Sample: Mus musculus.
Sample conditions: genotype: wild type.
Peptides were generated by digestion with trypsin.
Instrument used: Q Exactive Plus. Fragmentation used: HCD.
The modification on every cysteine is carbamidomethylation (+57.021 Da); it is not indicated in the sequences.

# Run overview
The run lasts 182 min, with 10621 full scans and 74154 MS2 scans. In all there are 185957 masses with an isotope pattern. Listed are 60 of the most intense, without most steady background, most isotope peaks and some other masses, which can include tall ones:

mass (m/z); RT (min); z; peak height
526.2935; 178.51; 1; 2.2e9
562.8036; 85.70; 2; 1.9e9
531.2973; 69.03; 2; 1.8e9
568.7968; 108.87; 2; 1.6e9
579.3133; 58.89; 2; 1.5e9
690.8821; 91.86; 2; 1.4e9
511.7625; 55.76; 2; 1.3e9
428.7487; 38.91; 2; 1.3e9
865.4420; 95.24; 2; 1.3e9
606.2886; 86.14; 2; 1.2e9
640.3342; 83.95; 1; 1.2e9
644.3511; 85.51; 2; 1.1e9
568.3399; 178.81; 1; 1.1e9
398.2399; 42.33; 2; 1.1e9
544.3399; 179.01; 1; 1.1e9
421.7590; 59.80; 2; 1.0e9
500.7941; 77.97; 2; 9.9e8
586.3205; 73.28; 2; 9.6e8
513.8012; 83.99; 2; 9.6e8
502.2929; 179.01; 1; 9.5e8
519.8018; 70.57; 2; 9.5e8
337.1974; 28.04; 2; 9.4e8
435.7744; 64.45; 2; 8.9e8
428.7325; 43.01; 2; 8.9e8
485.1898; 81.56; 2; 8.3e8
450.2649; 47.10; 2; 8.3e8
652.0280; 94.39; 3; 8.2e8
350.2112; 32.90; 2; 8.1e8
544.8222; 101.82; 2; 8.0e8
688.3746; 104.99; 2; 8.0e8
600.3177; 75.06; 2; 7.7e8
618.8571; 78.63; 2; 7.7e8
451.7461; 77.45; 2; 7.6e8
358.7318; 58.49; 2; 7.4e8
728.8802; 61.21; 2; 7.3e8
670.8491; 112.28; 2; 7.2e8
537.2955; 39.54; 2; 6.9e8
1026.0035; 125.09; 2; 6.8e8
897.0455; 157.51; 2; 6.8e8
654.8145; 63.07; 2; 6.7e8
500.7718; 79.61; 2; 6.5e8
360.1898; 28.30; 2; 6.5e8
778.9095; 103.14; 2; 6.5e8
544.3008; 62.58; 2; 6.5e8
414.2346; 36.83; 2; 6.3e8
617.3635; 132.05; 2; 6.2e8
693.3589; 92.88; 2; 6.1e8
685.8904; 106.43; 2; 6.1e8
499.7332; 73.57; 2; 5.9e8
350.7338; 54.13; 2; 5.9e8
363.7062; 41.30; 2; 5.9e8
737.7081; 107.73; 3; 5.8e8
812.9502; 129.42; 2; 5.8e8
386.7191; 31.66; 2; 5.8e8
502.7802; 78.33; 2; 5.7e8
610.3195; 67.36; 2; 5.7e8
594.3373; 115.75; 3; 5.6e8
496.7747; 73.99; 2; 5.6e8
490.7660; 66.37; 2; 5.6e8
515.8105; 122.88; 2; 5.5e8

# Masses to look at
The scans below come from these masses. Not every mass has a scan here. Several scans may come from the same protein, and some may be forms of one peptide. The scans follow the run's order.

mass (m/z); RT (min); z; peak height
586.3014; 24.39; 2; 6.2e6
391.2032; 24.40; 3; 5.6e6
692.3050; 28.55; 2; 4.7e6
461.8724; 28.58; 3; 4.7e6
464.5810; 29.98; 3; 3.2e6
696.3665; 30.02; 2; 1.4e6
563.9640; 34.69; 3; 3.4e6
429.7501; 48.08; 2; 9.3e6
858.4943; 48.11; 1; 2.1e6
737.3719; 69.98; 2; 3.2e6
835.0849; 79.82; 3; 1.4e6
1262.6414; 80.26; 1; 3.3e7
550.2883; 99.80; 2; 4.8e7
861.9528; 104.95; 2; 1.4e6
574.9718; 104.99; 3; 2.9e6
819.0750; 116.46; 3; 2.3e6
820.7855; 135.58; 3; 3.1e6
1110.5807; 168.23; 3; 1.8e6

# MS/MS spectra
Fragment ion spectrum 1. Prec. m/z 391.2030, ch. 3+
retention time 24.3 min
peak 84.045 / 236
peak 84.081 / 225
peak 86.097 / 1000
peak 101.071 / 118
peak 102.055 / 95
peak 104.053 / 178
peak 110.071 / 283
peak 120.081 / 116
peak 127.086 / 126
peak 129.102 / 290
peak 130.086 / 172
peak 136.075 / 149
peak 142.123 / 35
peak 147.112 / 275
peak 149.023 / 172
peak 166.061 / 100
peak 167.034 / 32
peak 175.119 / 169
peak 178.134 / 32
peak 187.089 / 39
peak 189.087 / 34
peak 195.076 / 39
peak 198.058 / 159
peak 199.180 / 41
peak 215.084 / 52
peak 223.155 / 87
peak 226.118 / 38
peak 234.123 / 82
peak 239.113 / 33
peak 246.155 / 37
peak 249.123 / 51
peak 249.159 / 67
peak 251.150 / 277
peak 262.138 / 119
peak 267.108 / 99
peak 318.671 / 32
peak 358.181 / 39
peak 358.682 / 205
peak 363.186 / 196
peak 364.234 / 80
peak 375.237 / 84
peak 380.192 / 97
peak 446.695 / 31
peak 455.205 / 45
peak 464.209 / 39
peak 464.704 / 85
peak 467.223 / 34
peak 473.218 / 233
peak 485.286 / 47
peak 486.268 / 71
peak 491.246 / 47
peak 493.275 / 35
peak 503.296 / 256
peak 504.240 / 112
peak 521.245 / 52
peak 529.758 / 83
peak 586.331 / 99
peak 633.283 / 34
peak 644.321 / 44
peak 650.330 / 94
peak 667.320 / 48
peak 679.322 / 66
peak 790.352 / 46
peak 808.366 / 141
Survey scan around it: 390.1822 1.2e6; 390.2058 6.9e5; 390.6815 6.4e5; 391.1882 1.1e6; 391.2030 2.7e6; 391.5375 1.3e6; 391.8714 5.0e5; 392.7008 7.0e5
Matched peaks: immonium E-18 84.05 | immonium K-17 84.08 | immonium L/I 86.10 | immonium Q 101.07 | immonium E 102.06 | immonium H 110.07 | y1-18 129.10 | y1-17 130.09 | y1 147.11 | ST internal 189.09 | a2 199.18 | LH-28 internal 223.16 | HE-28 internal 239.11 | LH internal 251.15 | y2 262.14 | HE internal 267.11 | y3 363.19 | b3 364.23 | LHE internal 380.19 | y8-18^2 464.21 | y8-17^2 464.70 | LHES internal 467.22 | y8^2 473.22 | y4 491.25 | b4 493.28 | b9-18^2 504.24 | y9-17^2 521.25 | y9^2 529.76 | y6 679.32 | y7-18 790.35 | y7 808.37
Leading candidate: ILHESTQTDK (almost certain, 99%)

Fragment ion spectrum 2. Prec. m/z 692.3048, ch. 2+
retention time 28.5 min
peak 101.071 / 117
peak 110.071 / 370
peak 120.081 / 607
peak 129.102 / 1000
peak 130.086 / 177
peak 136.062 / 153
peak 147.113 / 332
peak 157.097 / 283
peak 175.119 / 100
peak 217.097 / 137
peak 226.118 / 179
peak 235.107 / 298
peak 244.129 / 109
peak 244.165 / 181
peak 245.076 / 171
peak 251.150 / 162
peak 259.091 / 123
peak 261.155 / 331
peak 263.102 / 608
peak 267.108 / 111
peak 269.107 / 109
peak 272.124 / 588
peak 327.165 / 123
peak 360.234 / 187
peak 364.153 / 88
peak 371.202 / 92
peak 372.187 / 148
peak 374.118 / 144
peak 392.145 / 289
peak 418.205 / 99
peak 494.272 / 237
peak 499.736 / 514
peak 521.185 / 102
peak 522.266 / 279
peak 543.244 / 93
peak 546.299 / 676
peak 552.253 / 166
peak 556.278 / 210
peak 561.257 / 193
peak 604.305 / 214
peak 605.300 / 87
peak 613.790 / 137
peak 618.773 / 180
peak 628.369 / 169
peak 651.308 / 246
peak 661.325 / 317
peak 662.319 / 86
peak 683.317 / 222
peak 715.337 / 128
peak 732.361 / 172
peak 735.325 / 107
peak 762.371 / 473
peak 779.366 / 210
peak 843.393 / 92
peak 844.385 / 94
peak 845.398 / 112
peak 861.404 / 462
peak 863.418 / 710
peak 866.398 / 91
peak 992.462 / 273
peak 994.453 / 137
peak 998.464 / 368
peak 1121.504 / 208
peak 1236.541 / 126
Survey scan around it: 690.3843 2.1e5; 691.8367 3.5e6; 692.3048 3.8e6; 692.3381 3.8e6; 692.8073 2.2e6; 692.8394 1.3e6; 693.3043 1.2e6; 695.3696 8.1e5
Matched peaks: immonium F 120.08 | y1-18 129.10 | y1-17 130.09 | y1 147.11 | a2 235.11 | b2 263.10 | y3 360.23 | a3 364.15 | DEE internal 374.12 | b3 392.15 | b4 521.19 | y5 546.30 | y10-18^2 552.25 | y10^2 561.26 | y11^2 618.77 | y6 661.33 | y7 762.37 | y8 863.42 | y9 992.46 | y10 1121.50 | y11 1236.54
Leading candidate: FDEETTN[Deamidated]GEGRK (almost certain, 99%)

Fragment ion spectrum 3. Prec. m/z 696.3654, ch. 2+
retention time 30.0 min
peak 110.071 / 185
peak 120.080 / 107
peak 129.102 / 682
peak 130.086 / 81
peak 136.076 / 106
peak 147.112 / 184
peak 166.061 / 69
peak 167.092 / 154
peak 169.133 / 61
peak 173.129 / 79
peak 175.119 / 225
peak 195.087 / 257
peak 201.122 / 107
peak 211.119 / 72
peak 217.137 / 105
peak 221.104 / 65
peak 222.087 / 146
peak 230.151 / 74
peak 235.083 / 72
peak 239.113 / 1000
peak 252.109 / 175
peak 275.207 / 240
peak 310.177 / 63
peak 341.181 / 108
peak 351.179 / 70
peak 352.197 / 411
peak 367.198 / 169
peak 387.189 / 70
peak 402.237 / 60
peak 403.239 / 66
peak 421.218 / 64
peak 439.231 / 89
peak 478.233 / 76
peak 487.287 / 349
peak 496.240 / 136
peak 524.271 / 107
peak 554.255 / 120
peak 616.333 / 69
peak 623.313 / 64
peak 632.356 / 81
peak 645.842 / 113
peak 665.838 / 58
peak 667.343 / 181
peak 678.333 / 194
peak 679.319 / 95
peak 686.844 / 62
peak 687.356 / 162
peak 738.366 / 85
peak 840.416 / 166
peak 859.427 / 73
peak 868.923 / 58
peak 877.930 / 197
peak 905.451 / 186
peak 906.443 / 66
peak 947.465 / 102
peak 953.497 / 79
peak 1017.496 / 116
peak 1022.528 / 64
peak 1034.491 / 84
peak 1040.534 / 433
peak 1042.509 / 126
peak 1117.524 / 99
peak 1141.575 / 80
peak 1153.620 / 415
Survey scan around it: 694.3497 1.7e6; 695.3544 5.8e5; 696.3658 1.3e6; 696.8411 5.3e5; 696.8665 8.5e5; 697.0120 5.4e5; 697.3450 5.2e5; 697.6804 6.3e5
Matched peaks: immonium H 110.07 | y1-18 129.10 | y1-17 130.09 | y1 147.11 | LS-28 internal 173.13 | LS internal 201.12 | a2 211.12 | b2-18 221.10 | b2 239.11 | y2 275.21 | PDK internal 341.18 | b3 352.20 | b4-18 421.22 | b4 439.23 | y4 487.29 | y5 616.33 | b11^2 623.31 | y11^2 645.84 | precursor-18^2 687.36 | y7 840.42 | b8 905.45 | y8 953.50 | y9-18 1022.53 | y9 1040.53 | b10 1117.52 | y10 1153.62
Leading candidate: THLSLSHEPDKK (almost certain, 99%)

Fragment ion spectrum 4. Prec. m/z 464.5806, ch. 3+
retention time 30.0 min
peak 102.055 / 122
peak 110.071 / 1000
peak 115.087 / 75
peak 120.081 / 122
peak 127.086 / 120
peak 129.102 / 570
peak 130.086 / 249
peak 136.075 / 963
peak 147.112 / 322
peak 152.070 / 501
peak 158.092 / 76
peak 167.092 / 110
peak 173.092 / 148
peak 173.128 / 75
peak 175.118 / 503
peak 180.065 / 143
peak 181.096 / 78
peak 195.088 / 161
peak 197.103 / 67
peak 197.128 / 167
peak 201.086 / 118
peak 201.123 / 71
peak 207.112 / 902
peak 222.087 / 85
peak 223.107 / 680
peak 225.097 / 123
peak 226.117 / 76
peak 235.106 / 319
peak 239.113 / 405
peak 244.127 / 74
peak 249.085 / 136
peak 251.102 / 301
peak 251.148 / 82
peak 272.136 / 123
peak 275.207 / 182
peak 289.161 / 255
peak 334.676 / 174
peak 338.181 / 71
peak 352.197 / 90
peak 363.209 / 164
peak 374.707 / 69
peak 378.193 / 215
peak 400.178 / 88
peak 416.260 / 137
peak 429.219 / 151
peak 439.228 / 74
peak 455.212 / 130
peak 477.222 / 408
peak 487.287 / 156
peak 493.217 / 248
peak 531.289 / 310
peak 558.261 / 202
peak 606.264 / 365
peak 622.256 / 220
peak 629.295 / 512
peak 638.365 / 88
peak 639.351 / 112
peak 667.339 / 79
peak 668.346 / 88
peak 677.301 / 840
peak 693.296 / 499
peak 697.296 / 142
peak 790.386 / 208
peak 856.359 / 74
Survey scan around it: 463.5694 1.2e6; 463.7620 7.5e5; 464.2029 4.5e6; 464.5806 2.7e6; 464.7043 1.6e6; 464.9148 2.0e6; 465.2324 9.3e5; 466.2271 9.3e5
Same neutral mass as scan 3, at another charge and at about the same time. Recurring here: that scan's b2, b3, b4, y1, y2 and y4.
Matched peaks: immonium E 102.06 | immonium H 110.07 | y1-18 129.10 | y1-17 130.09 | y1 147.11 | b2 239.11 | y2 275.21 | b3 352.20 | b4 439.23 | y4 487.29
Leading candidate: THLSLSHEPDKK (almost certain, 99%)

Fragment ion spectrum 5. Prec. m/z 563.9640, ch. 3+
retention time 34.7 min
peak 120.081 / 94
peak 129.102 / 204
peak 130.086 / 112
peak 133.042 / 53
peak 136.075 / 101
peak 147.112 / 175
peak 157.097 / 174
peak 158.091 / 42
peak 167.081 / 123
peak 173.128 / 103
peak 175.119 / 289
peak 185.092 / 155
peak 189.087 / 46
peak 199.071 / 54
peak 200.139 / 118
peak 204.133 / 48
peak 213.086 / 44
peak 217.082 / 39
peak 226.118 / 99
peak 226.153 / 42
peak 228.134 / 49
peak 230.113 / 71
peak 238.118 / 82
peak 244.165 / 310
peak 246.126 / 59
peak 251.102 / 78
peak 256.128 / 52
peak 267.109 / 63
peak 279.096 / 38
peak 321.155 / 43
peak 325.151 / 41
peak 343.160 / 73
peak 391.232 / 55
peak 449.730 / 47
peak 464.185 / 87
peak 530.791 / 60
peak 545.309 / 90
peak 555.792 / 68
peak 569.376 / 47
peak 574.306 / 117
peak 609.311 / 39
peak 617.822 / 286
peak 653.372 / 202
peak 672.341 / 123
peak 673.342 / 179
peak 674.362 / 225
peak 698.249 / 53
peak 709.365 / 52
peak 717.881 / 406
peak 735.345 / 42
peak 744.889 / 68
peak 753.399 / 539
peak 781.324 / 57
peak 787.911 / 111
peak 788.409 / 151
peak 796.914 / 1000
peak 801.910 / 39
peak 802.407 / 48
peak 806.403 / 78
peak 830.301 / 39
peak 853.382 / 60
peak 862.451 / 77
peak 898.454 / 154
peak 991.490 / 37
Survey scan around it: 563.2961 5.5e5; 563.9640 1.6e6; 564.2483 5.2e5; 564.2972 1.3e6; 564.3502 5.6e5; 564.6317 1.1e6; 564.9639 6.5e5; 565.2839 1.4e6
Matched peaks: a2 157.10 | y1-17 158.09 | b2-18 167.08 | y1 175.12 | b2 185.09 | a3 228.13 | b3-18 238.12 | b3 256.13 | b4-18 325.15 | b4 343.16 | y9^2 530.79 | y10^2 574.31 | y11-17^2 609.31 | y11^2 617.82 | y6 653.37 | y12^2 674.36 | y13-17^2 709.37 | y13^2 717.88 | y14-17^2 744.89 | y14^2 753.40 | y15-18^2 787.91 | y15-17^2 788.41 | y15^2 796.91
Leading candidate: PSASLSSHNRPPVQGR (almost certain, 99%)

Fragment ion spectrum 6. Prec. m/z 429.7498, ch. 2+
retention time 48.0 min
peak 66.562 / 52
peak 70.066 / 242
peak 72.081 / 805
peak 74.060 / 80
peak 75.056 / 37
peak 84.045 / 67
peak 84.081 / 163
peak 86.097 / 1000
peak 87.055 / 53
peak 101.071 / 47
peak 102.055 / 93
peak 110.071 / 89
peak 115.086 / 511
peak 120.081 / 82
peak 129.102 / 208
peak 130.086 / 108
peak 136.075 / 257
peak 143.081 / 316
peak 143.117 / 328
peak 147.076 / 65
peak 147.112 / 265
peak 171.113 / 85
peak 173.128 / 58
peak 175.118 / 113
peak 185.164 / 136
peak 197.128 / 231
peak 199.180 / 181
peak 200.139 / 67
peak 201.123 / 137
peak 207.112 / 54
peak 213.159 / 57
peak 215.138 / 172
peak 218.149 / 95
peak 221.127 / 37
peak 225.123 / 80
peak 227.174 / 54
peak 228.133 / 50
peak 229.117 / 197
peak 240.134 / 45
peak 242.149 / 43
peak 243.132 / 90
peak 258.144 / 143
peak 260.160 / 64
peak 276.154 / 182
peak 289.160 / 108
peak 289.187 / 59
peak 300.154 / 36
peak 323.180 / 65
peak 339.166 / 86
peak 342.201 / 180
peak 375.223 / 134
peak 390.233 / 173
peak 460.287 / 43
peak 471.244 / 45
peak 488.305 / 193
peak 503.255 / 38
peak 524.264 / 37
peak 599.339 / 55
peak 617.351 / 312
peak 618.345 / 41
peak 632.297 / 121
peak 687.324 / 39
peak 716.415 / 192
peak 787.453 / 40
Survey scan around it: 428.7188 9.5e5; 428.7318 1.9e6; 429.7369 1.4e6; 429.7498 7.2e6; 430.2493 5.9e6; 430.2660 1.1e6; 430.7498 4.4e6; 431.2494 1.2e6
Matched peaks: immonium V 72.08 | immonium E-18 84.05 | immonium K-17 84.08 | immonium L/I 86.10 | immonium E 102.06 | a2 115.09 | y1-18 129.10 | y1-17 130.09 | b2 143.08 | AV-28 internal 143.12 | y1 147.11 | AV internal 171.11 | LV-28 internal 185.16 | VE-28 internal 201.12 | LV internal 213.16 | EL-28 internal 215.14 | EL-18 internal 225.12 | VE internal 229.12 | b3 242.15 | EL internal 243.13 | y2-18 258.14 | y2 276.15 | AVE internal 300.15 | VEL internal 342.20 | y3 375.22 | ELVE internal 471.24 | y4 488.31 | y5-18 599.34 | y5 617.35 | y6 716.42 | y7 787.45
Leading candidate: AAVELVEK (almost certain, 99%)

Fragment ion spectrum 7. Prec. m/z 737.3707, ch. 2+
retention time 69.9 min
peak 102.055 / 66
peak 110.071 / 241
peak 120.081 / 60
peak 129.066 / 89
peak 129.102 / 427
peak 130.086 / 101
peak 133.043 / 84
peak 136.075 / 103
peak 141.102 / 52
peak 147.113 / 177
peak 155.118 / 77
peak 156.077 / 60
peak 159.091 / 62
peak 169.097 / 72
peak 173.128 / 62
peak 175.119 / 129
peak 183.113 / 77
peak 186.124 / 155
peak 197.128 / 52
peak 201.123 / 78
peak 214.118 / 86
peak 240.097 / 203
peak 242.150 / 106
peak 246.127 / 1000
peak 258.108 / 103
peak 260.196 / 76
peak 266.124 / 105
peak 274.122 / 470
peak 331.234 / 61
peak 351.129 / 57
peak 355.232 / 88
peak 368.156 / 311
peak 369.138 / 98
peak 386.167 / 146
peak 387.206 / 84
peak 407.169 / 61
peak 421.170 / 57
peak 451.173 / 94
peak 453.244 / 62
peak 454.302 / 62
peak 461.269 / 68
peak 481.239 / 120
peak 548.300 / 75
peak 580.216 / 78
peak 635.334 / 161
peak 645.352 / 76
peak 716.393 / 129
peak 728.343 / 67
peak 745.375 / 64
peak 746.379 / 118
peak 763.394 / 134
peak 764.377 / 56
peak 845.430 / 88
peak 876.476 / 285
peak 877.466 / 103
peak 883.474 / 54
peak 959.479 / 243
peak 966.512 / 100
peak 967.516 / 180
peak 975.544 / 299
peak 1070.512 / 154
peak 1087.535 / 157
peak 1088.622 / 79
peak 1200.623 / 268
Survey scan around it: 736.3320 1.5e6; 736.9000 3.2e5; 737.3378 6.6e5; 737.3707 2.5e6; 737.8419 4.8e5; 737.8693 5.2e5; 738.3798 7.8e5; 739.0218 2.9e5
Matched peaks: immonium E 102.06 | y1-18 129.10 | y1-17 130.09 | a1 133.04 | y1 147.11 | a2 246.13 | y2 260.20 | b2 274.12 | y3 331.23 | IIQ internal 355.23 | EANA internal 386.17 | b3 387.21 | y6 645.35 | y7 716.39 | y8 845.43 | y9 959.48 | y10-17 1070.51 | y10 1087.54 | y11 1200.62
Leading candidate: CIIQNEANAEALK (almost certain, 99%)

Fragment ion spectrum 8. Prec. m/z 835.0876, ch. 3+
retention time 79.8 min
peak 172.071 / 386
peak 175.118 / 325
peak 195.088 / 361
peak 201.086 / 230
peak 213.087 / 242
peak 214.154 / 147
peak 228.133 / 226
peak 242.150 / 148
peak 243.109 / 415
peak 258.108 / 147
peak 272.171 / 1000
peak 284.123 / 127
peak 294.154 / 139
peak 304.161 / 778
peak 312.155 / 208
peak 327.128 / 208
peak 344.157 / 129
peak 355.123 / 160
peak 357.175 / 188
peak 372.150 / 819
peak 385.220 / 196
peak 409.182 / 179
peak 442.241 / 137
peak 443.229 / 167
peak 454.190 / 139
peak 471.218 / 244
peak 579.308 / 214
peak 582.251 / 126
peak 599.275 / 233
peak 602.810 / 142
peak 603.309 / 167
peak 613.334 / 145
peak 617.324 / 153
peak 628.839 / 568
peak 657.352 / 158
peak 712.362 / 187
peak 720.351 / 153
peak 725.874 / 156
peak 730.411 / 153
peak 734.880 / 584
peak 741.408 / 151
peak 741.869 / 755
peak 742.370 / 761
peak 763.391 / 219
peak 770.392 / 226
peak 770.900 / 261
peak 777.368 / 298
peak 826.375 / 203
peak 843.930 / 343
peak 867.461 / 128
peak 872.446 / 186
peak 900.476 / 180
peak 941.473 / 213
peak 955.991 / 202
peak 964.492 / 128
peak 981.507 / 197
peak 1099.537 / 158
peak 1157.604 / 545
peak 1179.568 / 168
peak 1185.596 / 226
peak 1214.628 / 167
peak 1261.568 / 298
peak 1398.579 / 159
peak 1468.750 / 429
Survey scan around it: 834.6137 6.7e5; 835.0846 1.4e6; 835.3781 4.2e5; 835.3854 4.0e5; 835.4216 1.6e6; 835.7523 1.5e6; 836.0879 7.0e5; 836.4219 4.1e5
Matched peaks: y1 175.12 | y2 304.16 | y5 617.32 | y6 730.41 | y13^2 741.87 | y13^2 13C 742.37 | y7 867.46 | y8 981.51 | y10 1185.60
Leading candidate: PSFVTFRGEPAEGFNHLVVDER (highly likely, 90%)

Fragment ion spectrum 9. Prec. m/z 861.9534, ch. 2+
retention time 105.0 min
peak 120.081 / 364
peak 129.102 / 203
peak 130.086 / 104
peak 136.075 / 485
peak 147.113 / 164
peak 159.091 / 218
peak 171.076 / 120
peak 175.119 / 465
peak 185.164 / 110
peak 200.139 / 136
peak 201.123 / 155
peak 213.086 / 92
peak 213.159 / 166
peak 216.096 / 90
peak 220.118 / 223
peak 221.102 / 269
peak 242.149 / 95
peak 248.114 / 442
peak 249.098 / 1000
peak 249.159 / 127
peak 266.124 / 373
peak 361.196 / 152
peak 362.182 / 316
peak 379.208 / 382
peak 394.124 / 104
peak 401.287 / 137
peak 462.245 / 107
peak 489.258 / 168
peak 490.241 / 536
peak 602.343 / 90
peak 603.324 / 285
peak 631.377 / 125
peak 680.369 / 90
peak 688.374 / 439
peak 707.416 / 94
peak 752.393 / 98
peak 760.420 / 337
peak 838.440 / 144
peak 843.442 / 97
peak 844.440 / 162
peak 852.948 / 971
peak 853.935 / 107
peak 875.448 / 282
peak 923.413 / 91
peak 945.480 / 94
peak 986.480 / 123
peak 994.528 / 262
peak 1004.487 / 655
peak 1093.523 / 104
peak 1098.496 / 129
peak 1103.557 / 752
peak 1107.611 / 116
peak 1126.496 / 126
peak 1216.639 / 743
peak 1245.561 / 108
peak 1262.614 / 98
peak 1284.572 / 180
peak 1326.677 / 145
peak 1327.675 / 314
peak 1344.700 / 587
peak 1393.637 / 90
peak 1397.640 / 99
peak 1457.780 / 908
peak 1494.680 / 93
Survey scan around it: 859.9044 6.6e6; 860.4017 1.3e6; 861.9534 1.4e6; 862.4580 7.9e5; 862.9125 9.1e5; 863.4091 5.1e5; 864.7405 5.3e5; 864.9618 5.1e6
Matched peaks: y1 175.12 | LV-28 internal 185.16 | LV internal 213.16 | LQ internal 242.15 | b2-18 248.11 | b2-17 249.10 | b2 266.12 | b3-18 361.20 | b3-17 362.18 | b3 379.21 | y3 401.29 | b4-18 489.26 | b4-17 490.24 | b5-18 602.34 | b5-17 603.32 | y5 631.38 | y6 760.42 | precursor-18^2 852.95 | y7 875.45 | b8-18 945.48 | y8-18 986.48 | y8 1004.49 | y9 1103.56 | y10 1216.64 | y11-18 1326.68 | y11-17 1327.68 | y11 1344.70 | y12 1457.78
Leading candidate: QHLQLVEDETELLR (almost certain, 99%)

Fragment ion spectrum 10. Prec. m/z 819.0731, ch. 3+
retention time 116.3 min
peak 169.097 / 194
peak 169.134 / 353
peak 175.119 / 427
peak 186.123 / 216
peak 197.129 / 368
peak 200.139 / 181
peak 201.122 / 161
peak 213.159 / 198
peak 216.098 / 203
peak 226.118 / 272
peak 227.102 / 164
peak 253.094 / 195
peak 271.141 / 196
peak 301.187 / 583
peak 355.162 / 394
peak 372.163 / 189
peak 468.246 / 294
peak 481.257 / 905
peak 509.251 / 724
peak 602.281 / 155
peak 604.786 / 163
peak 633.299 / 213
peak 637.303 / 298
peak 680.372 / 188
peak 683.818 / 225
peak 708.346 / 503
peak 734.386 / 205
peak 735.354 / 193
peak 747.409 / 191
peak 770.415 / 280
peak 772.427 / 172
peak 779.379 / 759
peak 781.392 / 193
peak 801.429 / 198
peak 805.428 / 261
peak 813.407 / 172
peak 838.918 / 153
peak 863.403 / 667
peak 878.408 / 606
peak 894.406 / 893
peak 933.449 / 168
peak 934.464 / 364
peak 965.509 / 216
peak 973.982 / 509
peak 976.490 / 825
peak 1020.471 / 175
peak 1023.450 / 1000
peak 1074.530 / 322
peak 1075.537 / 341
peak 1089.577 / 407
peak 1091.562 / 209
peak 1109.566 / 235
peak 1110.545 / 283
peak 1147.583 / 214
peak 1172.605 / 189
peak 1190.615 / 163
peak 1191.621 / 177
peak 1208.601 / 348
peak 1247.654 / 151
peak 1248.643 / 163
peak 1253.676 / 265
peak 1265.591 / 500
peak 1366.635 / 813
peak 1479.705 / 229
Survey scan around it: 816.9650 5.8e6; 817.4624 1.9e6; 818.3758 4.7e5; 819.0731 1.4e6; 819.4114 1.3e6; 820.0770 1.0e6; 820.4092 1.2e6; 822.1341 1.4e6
Matched peaks: b2 200.14 | y6 734.39 | y14^2 779.38 | b7 801.43 | y7 805.43 | precursor-17^3 813.41 | y8 934.46 | b10 1110.55 | y10 1147.58 | y11 1248.64
Leading candidate: AKPVFEEPPN[Deamidated]PTNVEASLQQMK (more likely than not, 80%); anything else (less likely, 20%)

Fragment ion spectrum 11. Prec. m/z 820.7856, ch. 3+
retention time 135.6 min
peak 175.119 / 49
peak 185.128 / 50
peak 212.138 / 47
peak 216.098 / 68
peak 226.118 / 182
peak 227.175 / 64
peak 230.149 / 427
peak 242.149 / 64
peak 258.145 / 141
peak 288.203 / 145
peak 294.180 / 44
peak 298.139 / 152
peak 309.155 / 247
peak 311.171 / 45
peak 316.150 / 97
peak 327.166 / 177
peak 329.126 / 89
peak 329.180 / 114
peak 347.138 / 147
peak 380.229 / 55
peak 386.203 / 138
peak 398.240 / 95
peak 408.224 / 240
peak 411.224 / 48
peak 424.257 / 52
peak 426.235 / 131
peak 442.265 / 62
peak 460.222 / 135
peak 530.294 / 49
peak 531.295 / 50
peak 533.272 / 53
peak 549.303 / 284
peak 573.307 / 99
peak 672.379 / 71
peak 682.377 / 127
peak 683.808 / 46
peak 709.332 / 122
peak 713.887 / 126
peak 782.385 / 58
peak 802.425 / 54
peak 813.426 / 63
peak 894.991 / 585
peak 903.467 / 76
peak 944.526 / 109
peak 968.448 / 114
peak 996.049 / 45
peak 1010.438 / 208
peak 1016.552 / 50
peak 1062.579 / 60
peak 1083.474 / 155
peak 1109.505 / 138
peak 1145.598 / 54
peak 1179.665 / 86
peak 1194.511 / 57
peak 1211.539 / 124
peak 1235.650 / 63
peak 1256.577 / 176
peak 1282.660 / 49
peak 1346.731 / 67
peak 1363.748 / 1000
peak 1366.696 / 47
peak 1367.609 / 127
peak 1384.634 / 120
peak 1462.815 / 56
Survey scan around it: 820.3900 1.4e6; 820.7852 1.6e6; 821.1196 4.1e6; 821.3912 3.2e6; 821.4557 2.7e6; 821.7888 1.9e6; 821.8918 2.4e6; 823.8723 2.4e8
Matched peaks: PGA internal 226.12 | y2-18 230.15 | PQT-18 internal 309.16 | SQL-18 internal 311.17 | PQT internal 327.17 | b3-18 329.13 | SQL internal 329.18 | b3 347.14 | PGATV internal 426.24 | SQLL internal 442.27 | b4 460.22 | y5 530.29 | b5 573.31 | b6 672.38 | y12^2 682.38 | y7 813.43 | y17^2 894.99 | y18^2 944.53 | y10 1179.67 | y12-17 1346.73 | y12 1363.75 | y13 1462.82
Leading candidate: MSQLLVPGATVPSPLRPWGPQTK (highly likely, 90%)

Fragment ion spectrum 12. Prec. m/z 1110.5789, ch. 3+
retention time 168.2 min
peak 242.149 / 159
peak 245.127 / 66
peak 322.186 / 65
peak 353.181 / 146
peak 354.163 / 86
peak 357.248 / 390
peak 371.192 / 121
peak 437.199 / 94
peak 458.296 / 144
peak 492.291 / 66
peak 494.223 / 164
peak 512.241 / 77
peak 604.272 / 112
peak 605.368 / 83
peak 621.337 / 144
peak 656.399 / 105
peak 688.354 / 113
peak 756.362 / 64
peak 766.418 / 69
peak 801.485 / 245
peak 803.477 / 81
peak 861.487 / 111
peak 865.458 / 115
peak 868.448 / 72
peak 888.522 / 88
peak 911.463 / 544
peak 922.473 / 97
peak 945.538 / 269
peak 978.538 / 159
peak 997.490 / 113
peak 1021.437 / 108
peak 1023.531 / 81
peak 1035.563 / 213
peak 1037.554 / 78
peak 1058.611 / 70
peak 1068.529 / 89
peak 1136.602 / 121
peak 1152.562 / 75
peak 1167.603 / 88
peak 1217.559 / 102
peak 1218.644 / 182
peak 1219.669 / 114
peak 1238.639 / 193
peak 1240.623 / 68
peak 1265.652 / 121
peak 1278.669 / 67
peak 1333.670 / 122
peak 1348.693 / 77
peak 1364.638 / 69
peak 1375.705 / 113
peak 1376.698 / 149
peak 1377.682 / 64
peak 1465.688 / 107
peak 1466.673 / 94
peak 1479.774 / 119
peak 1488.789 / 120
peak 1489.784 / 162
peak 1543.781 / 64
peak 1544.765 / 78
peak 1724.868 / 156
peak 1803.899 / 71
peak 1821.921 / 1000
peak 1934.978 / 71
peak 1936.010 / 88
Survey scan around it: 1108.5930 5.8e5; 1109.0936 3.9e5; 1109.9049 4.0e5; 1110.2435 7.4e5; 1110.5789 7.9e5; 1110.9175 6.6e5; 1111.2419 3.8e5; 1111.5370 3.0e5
Matched peaks: b2 242.15 | PF internal 245.13 | AHL internal 322.19 | b3-18 353.18 | b3-17 354.16 | y3 357.25 | b3 371.19 | y4 458.30 | PPFFD internal 604.27 | y5 605.37 | b13-18^2 688.35 | b7-17 756.36 | y7 801.49 | b8-18 868.45 | y8 888.52 | y16^2 911.46 | y9 945.54 | b9-18 997.49 | y10 1058.61 | b10-18 1068.53 | b11-18 1167.60 | y11 1218.64 | b12-18 1238.64 | y12 1333.67 | b13-18 1375.71 | b13-18 13C 1376.70 | b14-18 1488.79 | b14-18 13C 1489.78 | y28^2 1543.78 | y15 1724.87 | y16-18 1803.90 | y16 1821.92
Leading candidate: QIETGPFLEAVAHLPPFFDCLGSPVFTPIK isolated at M+2 (highly likely, 90%)

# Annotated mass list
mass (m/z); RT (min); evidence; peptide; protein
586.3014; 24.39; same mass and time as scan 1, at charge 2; ILHESTQTDK; Mthfd1l
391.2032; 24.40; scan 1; ILHESTQTDK; Mthfd1l
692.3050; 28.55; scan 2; FDEETTN[Deamidated]GEGRK; Tmod2
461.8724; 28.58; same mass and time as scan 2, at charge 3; FDEETTN[Deamidated]GEGRK; Tmod2
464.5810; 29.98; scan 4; THLSLSHEPDKK; Mthfd1l
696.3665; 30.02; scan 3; THLSLSHEPDKK; Mthfd1l
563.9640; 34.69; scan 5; PSASLSSHNRPPVQGR; Syn3
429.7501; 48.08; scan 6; AAVELVEK; Mthfd1l
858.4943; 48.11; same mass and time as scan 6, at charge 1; AAVELVEK; Mthfd1l
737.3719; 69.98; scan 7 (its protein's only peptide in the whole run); CIIQNEANAEALK; Rell2 (rests on one peptide)
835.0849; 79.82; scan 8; PSFVTFRGEPAEGFNHLVVDER; Plxna4
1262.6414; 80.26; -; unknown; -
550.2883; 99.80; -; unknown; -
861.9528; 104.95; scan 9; QHLQLVEDETELLR; Mtcl3
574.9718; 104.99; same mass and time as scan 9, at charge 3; QHLQLVEDETELLR; Mtcl3
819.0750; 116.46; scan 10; AKPVFEEPPN[Deamidated]PTNVEASLQQMK (uncertain); Tmod2, if the peptide is right
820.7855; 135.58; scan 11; MSQLLVPGATVPSPLRPWGPQTK; Syn3
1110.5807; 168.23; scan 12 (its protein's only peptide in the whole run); QIETGPFLEAVAHLPPFFDCLGSPVFTPIK isolated at M+2; Gltp (rests on one peptide)

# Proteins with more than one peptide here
- Scans 1, 3, 4 and 6: 3 peptides of Monofunctional C1-tetrahydrofolate synthase, mitochondrial (Mthfd1l, Q3V3R1). These scans cover residues 205-212, 506-515 and 909-920 of its 977 residues.
- Scans 5 and 11: 2 peptides of Synapsin-3 (Syn3, Q8JZP2). These scans cover residues 392-414 and 501-516 of its 579 residues.